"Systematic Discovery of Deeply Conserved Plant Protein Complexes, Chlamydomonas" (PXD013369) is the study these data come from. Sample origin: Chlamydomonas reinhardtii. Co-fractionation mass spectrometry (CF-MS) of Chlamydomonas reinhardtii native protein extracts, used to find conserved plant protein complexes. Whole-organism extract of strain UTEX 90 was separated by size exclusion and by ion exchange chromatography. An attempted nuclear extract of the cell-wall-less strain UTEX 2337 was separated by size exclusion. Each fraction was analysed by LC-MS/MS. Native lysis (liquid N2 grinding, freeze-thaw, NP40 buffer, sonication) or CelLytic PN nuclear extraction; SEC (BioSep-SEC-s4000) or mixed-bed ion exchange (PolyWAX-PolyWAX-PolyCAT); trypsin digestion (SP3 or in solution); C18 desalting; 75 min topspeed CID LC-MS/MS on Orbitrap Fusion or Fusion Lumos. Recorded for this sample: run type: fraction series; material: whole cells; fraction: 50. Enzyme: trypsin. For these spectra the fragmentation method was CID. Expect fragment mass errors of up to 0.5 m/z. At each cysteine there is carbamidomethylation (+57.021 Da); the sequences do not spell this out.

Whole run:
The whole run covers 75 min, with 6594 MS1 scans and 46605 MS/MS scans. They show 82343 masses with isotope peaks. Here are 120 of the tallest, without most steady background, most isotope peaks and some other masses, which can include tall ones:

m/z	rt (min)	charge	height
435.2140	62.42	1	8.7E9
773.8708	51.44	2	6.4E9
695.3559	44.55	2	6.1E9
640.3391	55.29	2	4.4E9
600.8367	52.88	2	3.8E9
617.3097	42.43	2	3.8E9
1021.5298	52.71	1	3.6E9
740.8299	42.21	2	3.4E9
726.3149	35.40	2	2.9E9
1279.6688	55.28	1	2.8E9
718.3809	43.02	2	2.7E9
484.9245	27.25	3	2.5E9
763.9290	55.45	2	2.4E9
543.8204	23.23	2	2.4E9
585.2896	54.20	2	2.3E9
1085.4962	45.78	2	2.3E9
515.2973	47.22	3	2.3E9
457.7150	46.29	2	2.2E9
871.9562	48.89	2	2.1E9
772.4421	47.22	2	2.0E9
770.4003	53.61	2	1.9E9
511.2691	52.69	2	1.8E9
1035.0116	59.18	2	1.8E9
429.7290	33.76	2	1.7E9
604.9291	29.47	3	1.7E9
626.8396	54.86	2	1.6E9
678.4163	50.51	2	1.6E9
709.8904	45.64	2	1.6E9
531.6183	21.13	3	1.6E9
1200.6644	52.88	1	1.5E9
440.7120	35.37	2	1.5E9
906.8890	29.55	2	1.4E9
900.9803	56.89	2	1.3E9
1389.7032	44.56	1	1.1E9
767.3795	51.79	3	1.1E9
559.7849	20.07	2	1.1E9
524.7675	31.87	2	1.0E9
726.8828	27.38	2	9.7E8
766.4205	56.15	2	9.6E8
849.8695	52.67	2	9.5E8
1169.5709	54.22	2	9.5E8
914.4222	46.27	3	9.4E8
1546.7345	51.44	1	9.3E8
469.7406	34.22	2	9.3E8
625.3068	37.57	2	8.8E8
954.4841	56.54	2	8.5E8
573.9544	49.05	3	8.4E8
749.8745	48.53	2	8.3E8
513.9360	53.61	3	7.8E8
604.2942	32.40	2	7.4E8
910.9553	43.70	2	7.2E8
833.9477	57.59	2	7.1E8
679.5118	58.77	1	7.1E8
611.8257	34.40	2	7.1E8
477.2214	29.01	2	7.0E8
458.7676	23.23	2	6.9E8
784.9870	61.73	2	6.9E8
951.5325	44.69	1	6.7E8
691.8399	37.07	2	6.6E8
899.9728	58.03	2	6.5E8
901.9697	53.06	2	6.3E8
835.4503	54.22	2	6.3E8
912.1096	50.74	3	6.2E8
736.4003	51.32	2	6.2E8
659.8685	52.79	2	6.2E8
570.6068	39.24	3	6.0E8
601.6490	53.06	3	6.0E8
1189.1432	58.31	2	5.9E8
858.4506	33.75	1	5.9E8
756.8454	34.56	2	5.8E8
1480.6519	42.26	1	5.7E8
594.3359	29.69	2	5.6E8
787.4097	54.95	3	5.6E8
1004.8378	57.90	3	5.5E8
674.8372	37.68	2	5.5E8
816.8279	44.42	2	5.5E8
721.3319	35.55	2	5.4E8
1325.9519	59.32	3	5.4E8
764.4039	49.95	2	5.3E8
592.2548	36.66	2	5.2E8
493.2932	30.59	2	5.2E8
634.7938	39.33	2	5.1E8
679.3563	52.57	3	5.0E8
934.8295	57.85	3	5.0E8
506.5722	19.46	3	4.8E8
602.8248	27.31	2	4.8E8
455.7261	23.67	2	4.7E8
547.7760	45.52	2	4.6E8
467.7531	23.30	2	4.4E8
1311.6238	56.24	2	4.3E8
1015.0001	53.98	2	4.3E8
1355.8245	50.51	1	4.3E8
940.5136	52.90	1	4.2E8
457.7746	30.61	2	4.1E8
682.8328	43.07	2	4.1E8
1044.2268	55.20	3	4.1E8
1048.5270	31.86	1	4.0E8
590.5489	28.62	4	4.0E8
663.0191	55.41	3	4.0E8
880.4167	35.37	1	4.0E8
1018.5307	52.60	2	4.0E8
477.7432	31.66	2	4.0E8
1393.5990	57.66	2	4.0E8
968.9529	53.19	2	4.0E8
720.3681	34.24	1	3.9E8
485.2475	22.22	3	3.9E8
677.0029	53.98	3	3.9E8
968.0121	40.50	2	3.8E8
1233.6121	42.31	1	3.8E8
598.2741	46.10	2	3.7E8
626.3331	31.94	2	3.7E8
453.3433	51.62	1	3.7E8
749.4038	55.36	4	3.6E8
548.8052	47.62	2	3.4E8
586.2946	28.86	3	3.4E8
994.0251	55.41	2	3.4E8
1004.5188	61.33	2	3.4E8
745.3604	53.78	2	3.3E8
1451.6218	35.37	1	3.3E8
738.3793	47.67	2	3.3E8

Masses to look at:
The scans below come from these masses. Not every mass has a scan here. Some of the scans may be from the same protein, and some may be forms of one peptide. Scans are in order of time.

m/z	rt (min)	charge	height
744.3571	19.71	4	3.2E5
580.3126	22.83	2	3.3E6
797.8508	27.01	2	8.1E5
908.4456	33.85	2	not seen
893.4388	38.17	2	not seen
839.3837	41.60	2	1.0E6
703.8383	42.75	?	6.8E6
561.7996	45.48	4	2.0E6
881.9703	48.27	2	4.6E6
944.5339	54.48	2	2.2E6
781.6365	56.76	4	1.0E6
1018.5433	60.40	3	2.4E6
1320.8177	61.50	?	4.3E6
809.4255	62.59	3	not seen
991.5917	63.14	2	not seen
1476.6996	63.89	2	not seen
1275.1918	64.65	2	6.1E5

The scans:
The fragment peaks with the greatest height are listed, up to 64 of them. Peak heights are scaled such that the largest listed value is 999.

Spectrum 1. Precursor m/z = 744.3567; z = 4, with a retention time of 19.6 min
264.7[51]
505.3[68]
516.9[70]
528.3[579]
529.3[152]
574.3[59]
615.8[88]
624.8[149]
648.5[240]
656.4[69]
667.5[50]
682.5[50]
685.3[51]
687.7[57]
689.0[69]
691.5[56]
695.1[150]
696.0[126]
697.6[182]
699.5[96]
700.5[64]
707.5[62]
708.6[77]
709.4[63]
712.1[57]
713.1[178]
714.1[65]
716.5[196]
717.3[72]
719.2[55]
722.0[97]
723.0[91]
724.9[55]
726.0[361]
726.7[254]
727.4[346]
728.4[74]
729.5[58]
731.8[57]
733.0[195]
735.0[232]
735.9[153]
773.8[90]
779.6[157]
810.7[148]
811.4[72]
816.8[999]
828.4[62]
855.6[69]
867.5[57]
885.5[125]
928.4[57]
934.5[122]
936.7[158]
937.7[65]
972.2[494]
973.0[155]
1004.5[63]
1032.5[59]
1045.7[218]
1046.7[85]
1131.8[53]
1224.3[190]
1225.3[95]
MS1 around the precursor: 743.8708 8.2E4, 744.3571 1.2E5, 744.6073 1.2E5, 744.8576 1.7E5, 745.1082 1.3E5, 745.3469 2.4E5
Ions assigned: 528.3 y4 | 264.7 y4^2 | 656.4 y5 | 828.4 y7 | 885.5 y8 | 1032.5 y9 | 516.9 y9^2 | 726.7 b12^2 | 936.7 b15^2 | 972.2 b16^2 | 648.5 b16^3 | 1045.7 b17^2 | 716.5 b18^3 | 773.8 b20^3 | 1224.3 b21^2 | 816.8 b21^3 | 934.5 b24^3 | 811.4 y7-NH3 | 867.5 y8-H2O | 697.6 b17^3 or y12^2
Best candidate: PLHAQQQQQQHQQQYAFGDGQPQQR
P(correct): 90%
Protein: SBP-type domain-containing protein (CHLRE_01g070932v5, A0A2K3E8I6)

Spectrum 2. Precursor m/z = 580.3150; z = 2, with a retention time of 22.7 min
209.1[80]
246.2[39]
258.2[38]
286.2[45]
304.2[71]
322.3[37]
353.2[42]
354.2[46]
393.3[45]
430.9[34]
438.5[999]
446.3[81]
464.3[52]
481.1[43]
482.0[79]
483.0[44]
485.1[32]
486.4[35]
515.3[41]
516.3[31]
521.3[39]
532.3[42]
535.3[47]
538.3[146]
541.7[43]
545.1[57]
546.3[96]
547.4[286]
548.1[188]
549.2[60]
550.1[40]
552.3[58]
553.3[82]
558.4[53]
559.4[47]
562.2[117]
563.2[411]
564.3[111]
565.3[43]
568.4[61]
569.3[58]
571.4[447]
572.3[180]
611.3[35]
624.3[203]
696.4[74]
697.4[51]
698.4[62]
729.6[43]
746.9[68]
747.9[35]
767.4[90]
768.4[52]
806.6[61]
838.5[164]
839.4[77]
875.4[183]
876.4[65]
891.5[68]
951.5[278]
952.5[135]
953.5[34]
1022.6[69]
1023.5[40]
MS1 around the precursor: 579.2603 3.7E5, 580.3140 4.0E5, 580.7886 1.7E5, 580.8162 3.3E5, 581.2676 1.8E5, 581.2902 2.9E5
Ions assigned: 696.4 y6 | 767.4 y7 | 838.5 y8 | 951.5 y9 | 1022.6 y10 | 209.1 b2 | 322.3 b3 | 393.3 b4 | 464.3 b5 | 611.3 b6 | 258.2 y2-H2O | 532.3 y5-NH3 | 304.2 b3-H2O | 446.3 b5-H2O | 571.4 prec-H2O^2 | 768.4 y7 iso1 | 839.4 y8 iso1 | 952.5 y9 iso1 | 1023.5 y10 iso1
Best candidate: HALAAFTTATR
P(correct): 99%
Protein: Uncharacterized protein (CHLRE_01g036400v5, A0A2K3E787)

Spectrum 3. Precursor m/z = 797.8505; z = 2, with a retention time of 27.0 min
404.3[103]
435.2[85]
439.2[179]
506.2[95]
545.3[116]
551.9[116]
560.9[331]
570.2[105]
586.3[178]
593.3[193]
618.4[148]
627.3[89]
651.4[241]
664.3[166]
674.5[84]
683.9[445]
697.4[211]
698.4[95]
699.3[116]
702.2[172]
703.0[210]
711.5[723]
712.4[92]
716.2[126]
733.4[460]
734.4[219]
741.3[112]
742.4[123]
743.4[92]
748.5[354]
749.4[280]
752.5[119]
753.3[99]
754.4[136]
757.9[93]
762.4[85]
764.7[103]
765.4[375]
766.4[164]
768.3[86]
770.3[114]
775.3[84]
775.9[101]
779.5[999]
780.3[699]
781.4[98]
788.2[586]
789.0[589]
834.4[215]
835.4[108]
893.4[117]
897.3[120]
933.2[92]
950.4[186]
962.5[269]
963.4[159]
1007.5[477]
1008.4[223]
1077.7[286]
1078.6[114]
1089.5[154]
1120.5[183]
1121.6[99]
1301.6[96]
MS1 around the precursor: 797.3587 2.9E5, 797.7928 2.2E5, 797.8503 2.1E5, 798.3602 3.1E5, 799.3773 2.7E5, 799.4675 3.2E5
Ions assigned: 435.2 y3 | 506.2 y4 | 593.3 y5 | 664.3 y6 | 765.4 y7 | 893.4 y9 | 950.4 y10 | 1007.5 y11 | 683.9 y16^2 | 733.4 y17^2 | 702.2 b9 | 1089.5 b14 | 1120.5 y12-H2O | 439.2 b6-H2O | 570.2 b7-H2O | 627.3 b8-H2O | 741.3 b10-H2O | 789.0 prec-H2O^2 | 766.4 y7 iso1 | 1008.4 y11 iso1 | 1121.6 y12-H2O iso1
Best candidate: EVGGGGMGGGATASAMER
P(correct): 99%
Protein: C3H1-type domain-containing protein (CHLRE_01g031004v5, A0A2K3E6S4)

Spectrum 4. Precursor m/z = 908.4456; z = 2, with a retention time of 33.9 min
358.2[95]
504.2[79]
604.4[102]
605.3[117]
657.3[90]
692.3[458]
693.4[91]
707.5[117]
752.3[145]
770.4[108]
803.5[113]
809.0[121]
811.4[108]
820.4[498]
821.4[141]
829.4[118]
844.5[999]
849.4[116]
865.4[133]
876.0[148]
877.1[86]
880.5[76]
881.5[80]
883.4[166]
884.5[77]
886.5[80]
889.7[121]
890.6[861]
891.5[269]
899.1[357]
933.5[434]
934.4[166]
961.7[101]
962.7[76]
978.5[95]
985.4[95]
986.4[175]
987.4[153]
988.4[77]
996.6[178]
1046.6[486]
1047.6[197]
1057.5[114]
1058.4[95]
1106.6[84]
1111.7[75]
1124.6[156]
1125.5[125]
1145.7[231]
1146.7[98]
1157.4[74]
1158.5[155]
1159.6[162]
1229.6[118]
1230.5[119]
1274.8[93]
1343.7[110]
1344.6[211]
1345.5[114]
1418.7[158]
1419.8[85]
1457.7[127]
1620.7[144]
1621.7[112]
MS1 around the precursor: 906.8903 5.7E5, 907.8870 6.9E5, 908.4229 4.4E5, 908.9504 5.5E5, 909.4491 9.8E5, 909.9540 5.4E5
Ions assigned: 504.2 y4 | 605.3 y5 | 692.3 y6 | 820.4 y7 | 933.5 y8 | 1046.6 y9 | 1145.7 y10 | 1274.8 y11 | 1418.7 y13 | 770.4 b9 | 883.4 b10 | 996.6 b11 | 1124.6 b12 | 752.3 b9-H2O | 865.4 b10-H2O | 978.5 b11-H2O | 1106.6 b12-H2O | 899.1 prec-H2O^2 | 693.4 y6 iso1 | 821.4 y7 iso1 | 884.5 b10 iso1 | 934.4 y8 iso1 | 1047.6 y9 iso1 | 1125.5 b12 iso1 | 1146.7 y10 iso1 | 1419.8 y13 iso1
Best candidate: GPGGEGSEVLLQSTSNQR
P(correct): 99%
Protein: SBP-type domain-containing protein (CHLRE_01g070932v5, A0A2K3E8I6)

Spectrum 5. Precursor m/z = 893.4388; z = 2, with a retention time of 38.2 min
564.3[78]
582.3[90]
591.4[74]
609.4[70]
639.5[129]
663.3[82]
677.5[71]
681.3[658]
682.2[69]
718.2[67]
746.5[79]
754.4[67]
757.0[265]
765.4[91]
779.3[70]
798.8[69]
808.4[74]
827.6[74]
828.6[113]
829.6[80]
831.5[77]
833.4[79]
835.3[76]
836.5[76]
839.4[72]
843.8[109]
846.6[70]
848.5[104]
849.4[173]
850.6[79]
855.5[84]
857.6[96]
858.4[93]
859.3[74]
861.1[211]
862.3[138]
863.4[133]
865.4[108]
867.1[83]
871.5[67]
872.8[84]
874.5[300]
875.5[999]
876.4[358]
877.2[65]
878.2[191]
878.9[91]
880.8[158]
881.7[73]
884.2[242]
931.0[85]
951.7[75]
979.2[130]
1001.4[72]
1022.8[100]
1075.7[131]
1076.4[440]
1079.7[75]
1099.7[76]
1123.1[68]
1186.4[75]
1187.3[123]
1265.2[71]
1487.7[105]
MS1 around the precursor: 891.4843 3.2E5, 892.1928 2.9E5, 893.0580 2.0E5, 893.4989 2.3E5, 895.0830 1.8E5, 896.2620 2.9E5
Ions assigned: nothing assigned
Best candidate: no peptide assigned

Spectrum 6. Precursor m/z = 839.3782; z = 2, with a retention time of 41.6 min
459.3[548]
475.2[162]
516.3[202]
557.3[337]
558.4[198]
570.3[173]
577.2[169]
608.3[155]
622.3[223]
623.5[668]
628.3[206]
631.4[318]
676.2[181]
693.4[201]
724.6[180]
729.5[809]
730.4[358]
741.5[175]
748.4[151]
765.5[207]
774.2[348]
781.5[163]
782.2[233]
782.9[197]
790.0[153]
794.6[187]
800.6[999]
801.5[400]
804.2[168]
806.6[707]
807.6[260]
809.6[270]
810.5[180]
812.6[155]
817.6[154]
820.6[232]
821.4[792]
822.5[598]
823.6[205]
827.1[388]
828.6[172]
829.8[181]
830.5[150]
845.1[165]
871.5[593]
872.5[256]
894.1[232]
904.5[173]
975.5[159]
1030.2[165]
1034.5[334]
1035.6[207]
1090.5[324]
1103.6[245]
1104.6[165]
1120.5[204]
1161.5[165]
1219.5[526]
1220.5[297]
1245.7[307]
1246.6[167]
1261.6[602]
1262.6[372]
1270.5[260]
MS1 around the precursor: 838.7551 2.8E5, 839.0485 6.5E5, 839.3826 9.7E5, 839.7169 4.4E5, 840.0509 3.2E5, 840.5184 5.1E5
Ions assigned: 459.3 y4 | 904.5 y8 | 975.5 y9 | 1090.5 y10 | 1120.5 b10 | 1219.5 b11 | 570.3 b5-H2O | 774.2 y14^2 or b7 | 1220.5 b11 iso1
Best candidate: MELDVDAACDVPSQK
P(correct): 90%
Protein: Pherophorin domain-containing protein (CHLRE_05g238687v5, A0A2K3DT09)

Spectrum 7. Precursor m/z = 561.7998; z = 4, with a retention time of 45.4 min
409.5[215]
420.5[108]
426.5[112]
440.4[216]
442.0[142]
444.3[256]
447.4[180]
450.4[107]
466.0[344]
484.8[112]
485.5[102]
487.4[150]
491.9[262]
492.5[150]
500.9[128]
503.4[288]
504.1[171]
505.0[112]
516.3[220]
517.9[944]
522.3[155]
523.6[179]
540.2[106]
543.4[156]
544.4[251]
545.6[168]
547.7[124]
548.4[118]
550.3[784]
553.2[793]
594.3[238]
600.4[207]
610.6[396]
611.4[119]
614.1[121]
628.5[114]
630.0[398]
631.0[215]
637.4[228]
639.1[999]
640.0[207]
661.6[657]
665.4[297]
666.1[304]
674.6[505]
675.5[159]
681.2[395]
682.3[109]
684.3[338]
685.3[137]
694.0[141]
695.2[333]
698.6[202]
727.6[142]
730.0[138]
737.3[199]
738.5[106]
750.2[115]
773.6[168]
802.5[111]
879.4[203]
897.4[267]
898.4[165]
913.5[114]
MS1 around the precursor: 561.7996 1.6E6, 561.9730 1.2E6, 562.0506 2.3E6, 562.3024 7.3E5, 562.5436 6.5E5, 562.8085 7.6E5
Ions assigned: 610.6 y10^2 | 639.1 y11^2 | 674.6 y12^2 | 681.2 b6 | 897.4 b8 | 879.4 b8-H2O | 682.3 b6 iso1 | 898.4 b8 iso1
Best candidate: FGLEYASEAGTLERPVIVHR
P(correct): 90%
Protein: threonine--tRNA ligase (CHLRE_06g273300v5, A0A2K3DNH7)

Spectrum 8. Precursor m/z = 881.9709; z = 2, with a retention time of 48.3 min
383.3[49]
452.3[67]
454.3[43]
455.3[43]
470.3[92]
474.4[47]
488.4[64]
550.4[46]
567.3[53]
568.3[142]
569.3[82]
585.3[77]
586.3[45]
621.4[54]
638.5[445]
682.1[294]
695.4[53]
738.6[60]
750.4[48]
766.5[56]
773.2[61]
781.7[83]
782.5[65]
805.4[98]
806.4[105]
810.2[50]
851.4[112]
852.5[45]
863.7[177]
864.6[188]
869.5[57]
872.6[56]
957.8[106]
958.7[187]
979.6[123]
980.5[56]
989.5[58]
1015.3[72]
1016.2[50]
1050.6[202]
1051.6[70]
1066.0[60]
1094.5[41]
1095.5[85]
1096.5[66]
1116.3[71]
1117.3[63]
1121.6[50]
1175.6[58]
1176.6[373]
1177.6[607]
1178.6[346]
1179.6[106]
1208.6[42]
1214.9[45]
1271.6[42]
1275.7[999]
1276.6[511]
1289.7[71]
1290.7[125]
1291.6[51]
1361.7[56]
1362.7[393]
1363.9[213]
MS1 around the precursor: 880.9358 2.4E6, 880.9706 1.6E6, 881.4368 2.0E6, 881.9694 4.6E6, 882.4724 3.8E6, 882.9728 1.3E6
Ions assigned: 474.4 y4 | 621.4 y5 | 750.4 y6 | 851.4 y7 | 979.6 y8 | 1050.6 y9 | 1121.6 y10 | 1178.6 y11 | 1275.7 y12 | 638.5 y12^2 | 1362.7 y13 | 682.1 y13^2 | 738.6 y14^2 | 488.4 b5 | 585.3 b6 | 1289.7 b13 | 383.3 b4-H2O | 470.3 b5-H2O | 567.3 b6-H2O | 568.3 b6-NH3 | 695.4 b8-H2O | 766.5 b9-H2O | 1271.6 b13-H2O | 852.5 y7 iso1 | 980.5 y8 iso1 | 1051.6 y9 iso1 | 1179.6 y11 iso1 | 1276.6 y12 iso1 | 1363.9 y13 iso1
Best candidate: VTSISPGAAQTEFSLVR
P(correct): 99%
Protein: Uncharacterized protein (CHLRE_01g036400v5, A0A2K3E787)

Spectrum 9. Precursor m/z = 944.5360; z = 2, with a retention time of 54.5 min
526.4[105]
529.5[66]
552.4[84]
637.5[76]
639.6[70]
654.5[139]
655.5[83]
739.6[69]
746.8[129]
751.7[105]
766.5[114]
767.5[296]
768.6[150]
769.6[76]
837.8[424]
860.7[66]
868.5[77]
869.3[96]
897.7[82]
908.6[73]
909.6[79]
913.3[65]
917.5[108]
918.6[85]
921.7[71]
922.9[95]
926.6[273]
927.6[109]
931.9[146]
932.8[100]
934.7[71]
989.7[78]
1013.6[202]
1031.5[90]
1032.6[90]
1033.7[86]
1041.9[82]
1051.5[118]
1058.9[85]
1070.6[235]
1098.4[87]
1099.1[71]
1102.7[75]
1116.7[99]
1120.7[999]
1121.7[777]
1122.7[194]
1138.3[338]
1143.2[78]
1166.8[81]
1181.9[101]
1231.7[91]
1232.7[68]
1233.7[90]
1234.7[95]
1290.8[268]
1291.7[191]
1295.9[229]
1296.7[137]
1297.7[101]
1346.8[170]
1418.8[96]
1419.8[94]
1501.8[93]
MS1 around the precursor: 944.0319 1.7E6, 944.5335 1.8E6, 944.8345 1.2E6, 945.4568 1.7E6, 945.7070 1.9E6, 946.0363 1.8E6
Ions assigned: 552.4 y4 | 766.5 y6 | 837.8 y7 | 1120.7 y10 | 1233.7 y11 | 1290.8 y12 | 1418.8 y13 | 654.5 b6 | 767.5 b7 | 934.7 y8-H2O | 1102.7 y10-H2O | 1032.6 b10-H2O | 739.6 a7 | 768.6 b7 iso1 | 1291.7 y12 iso1
Best candidate: IEIIQGLPADATITIYR as its M+1 isotope
P(correct): 90%
Protein: threonine--tRNA ligase (CHLRE_06g273300v5, A0A2K3DNH7)

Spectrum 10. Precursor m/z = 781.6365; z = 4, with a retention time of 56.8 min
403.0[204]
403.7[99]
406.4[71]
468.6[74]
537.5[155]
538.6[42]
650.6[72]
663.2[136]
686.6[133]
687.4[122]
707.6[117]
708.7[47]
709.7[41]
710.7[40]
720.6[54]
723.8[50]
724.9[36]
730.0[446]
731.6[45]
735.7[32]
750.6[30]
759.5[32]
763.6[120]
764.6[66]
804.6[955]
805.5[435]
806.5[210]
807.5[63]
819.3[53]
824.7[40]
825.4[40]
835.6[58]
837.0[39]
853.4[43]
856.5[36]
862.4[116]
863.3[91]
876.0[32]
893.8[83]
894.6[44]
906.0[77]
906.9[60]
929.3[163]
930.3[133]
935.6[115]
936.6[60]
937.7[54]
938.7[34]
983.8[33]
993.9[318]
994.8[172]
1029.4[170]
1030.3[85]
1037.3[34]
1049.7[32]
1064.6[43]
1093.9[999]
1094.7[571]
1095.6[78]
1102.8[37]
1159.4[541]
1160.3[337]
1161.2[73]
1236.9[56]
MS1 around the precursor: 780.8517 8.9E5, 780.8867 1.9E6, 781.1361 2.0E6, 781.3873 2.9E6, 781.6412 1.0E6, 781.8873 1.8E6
Ions assigned: 403.0 y3 | 1159.4 y9 | 537.5 y13^3 | 862.4 y14^2 | 935.6 y15^2 | 993.9 y16^2 | 730.0 y18^3 | 893.8 b17-H2O^2 | 1160.3 y9 iso1
Best candidate: GEVHAVLTEDSDM[Oxidation]LAYGCPRVLYKLDR
P(correct): 80%
Protein: Exonuclease 1 (CHLRE_07g353950v5, A0A2K3DLI8), if the peptide is right

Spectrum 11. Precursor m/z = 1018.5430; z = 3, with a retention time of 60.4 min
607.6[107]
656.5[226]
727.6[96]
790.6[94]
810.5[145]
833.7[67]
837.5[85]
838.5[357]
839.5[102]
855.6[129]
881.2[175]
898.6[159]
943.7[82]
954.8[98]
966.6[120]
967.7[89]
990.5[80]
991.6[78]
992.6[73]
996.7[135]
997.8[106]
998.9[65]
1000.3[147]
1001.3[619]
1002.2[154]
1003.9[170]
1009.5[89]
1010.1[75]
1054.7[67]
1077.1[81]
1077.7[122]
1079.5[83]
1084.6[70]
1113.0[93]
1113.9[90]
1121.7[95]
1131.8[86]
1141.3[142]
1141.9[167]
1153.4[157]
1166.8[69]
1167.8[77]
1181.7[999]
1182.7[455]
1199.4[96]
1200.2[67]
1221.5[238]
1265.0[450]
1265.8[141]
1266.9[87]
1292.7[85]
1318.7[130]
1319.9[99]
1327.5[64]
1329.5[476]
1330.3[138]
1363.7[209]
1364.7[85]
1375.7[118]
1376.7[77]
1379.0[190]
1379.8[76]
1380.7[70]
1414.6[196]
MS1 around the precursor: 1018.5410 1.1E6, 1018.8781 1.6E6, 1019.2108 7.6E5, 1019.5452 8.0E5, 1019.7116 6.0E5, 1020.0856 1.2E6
Ions assigned: 607.6 y5 | 833.7 y7 | 1166.8 y10 | 1003.9 y19^2 | 1077.1 y20^2 | 1113.0 y21^2 | 1141.3 y22^2 | 1221.5 y23^2 | 1265.0 y24^2 | 1379.0 y26^2 | 1414.6 y27^2 | 1318.7 b13 | 1167.8 b23^2 | 1329.5 y25^2 or b26^2
Best candidate: LLAVESCGAFAQALGQAEATTMLLPIIHK
P(correct): 99%
Protein: Phosphatase PP2A regulatory subunit A/Splicing factor 3B subunit 1-like HEAT repeat domain-containing protein (CHLRE_11g477300v5, A0A2K3D8G0)

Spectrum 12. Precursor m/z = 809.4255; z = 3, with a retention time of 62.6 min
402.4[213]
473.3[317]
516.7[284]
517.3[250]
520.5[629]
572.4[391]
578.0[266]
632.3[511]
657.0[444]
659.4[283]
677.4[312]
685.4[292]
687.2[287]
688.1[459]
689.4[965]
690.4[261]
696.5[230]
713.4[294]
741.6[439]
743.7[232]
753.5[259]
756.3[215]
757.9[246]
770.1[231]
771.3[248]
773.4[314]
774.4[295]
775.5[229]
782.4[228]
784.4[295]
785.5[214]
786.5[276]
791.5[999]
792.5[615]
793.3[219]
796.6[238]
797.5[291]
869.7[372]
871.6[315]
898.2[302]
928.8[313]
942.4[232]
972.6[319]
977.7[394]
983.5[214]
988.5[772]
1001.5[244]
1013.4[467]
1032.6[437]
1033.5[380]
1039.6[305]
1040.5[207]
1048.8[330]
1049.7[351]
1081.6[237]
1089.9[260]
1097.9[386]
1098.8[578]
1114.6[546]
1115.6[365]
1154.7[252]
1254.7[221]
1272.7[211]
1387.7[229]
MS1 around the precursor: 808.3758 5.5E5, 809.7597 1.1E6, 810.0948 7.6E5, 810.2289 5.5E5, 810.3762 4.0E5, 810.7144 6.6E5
Ions assigned: 402.4 y4 | 473.3 y5 | 572.4 y6 | 685.4 y7 | 942.4 y9 | 1039.6 y10 | 520.5 y10^2 | 1154.7 y11 | 578.0 y11^2 | 657.0 y13^2 | 713.4 y14^2 | 770.1 y15^2 | 773.4 b8 | 1001.5 b10 | 1114.6 b11 | 1272.7 b13 | 1387.7 b14 | 871.6 b17^2 | 977.7 b19^2 | 1013.4 b20^2 | 1048.8 b21^2 | 1097.9 b22^2 | 796.6 y8-H2O | 797.5 y8-NH3 | 983.5 b10-H2O | 1254.7 b13-H2O | 1040.5 y10 iso1 | 1115.6 b11 iso1
Best candidate: AGVATEMLDLLSADPQEIVAAVGR
P(correct): 90%
Protein: Flavodoxin-like domain-containing protein (CHLRE_16g691800v5, A0A2K3CSH6)

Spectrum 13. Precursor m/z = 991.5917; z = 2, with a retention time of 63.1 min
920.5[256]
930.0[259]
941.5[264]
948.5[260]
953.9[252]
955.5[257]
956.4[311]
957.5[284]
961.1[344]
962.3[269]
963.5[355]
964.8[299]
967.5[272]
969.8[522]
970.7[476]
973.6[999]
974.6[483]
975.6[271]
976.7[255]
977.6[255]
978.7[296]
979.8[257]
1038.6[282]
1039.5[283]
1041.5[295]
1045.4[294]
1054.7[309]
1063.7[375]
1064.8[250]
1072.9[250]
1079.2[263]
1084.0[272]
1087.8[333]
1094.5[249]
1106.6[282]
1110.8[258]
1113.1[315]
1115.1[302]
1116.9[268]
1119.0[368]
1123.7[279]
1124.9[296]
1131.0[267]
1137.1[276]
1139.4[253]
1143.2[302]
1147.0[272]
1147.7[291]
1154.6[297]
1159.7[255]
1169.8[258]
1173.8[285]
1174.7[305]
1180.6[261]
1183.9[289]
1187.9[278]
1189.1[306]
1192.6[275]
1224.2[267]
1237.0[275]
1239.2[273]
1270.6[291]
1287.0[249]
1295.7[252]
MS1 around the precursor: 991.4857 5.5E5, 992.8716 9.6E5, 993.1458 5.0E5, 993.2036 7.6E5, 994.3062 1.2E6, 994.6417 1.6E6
Ions assigned: nothing assigned
Best candidate: not identified

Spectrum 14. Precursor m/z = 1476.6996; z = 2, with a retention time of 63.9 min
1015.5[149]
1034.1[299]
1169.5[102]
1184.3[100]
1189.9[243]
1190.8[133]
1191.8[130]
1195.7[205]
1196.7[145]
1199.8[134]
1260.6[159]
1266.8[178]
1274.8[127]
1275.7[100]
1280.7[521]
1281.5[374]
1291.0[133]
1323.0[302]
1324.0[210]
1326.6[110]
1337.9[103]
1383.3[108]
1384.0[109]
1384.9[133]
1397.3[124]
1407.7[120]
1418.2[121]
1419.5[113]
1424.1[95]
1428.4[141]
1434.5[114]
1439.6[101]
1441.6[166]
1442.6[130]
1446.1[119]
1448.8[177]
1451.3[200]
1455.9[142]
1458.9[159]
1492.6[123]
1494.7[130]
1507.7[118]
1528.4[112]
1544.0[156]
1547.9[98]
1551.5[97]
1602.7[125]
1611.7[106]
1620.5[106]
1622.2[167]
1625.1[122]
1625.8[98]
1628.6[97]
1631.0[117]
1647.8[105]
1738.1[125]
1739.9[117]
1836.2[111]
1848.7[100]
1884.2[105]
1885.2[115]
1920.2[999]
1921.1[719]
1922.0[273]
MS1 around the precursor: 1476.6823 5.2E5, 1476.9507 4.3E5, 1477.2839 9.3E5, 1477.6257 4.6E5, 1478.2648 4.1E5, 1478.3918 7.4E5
Ions assigned: nothing assigned
Best candidate: no reliable match

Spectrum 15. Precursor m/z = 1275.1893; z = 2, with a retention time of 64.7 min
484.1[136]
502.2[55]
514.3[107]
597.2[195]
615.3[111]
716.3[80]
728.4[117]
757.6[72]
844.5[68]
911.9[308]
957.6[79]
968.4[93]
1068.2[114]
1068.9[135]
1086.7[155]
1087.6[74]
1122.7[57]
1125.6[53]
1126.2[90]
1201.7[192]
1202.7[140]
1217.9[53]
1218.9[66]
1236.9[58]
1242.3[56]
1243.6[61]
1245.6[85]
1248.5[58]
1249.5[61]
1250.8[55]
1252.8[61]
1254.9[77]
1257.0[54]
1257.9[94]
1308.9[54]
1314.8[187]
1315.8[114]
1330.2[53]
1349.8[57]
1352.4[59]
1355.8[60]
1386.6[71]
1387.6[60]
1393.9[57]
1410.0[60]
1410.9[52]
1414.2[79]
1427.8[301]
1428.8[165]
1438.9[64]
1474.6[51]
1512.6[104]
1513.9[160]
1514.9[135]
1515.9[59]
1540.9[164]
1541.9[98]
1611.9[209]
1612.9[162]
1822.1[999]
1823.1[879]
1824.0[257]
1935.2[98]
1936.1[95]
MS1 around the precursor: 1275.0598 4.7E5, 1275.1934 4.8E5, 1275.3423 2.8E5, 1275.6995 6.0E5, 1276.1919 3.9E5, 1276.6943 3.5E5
Ions assigned: 514.3 y4 | 716.3 y6 | 844.5 y7 | 957.6 y8 | 1086.7 y9 | 1201.7 y10 | 1314.8 y11 | 1427.8 y12 | 1540.9 y13 | 1611.9 y14 | 1822.1 y16 | 911.9 y16^2 | 1935.2 y17 | 968.4 y17^2 | 1068.2 y19^2 | 1218.9 y22^2 | 502.2 b5 | 615.3 b6 | 728.4 b7 | 1122.7 b11 | 484.1 b5-H2O | 597.2 b6-H2O | 1217.9 b12-H2O | 1087.6 y9 iso1 | 1202.7 y10 iso1 | 1315.8 y11 iso1 | 1428.8 y12 iso1 | 1541.9 y13 iso1 | 1612.9 y14 iso1 | 1823.1 y16 iso1 | 1936.1 y17 iso1
Best candidate: [Acetyl]-AADDSLLPIAILIDELKSDEPLR
P(correct): 99%
Protein: Phosphatase PP2A regulatory subunit A/Splicing factor 3B subunit 1-like HEAT repeat domain-containing protein (CHLRE_11g477300v5, A0A2K3D8G0)

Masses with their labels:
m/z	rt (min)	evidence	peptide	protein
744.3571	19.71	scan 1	PLHAQQQQQQHQQQYAFGDGQPQQR	SBP-type domain-containing protein (A0A2K3E8I6)
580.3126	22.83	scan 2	HALAAFTTATR	Uncharacterized protein (A0A2K3E787)
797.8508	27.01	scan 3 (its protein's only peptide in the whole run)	EVGGGGMGGGATASAMER	C3H1-type domain-containing protein (A0A2K3E6S4) (rests on one peptide)
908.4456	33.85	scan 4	GPGGEGSEVLLQSTSNQR	SBP-type domain-containing protein (A0A2K3E8I6)
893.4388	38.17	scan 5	unknown	-
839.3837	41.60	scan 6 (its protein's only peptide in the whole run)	MELDVDAACDVPSQK	Pherophorin domain-containing protein (A0A2K3DT09) (rests on one peptide)
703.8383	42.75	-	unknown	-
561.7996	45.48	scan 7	FGLEYASEAGTLERPVIVHR	threonine--tRNA ligase (A0A2K3DNH7)
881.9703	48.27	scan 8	VTSISPGAAQTEFSLVR	Uncharacterized protein (A0A2K3E787)
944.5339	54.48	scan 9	IEIIQGLPADATITIYR as its M+1 isotope	threonine--tRNA ligase (A0A2K3DNH7)
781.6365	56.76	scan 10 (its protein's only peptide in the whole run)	GEVHAVLTEDSDM[Oxidation]LAYGCPRVLYKLDR (uncertain)	Exonuclease 1 (A0A2K3DLI8), if the peptide is right (rests on one peptide)
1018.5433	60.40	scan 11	LLAVESCGAFAQALGQAEATTMLLPIIHK	Phosphatase PP2A regulatory subunit A/Splicing factor 3B subunit 1-like HEAT repeat domain-containing protein (A0A2K3D8G0)
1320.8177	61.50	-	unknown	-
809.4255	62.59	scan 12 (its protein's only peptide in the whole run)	AGVATEMLDLLSADPQEIVAAVGR	Flavodoxin-like domain-containing protein (A0A2K3CSH6) (rests on one peptide)
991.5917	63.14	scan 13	unknown	-
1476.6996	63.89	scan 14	unknown	-
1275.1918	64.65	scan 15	[Acetyl]-AADDSLLPIAILIDELKSDEPLR	Phosphatase PP2A regulatory subunit A/Splicing factor 3B subunit 1-like HEAT repeat domain-containing protein (A0A2K3D8G0)

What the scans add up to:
- Scans 1 and 4: 2 peptides of SBP-type domain-containing protein (CHLRE_01g070932v5, A0A2K3E8I6). These scans cover residues 137-154 and 250-274 of its 2043 residues.
- Scans 2 and 8: 2 peptides of Uncharacterized protein (CHLRE_01g036400v5, A0A2K3E787). These scans cover residues 153-163 and 173-189 of its 250 residues.
- Scans 7 and 9: 2 peptides of threonine--tRNA ligase (CHLRE_06g273300v5, A0A2K3DNH7). These scans cover residues 200-216 and 534-553 of its 700 residues.
- Scans 11 and 15: 2 peptides of Phosphatase PP2A regulatory subunit A/Splicing factor 3B subunit 1-like HEAT repeat domain-containing protein (CHLRE_11g477300v5, A0A2K3D8G0). These scans cover residues 2-24 and 219-247 of its 585 residues.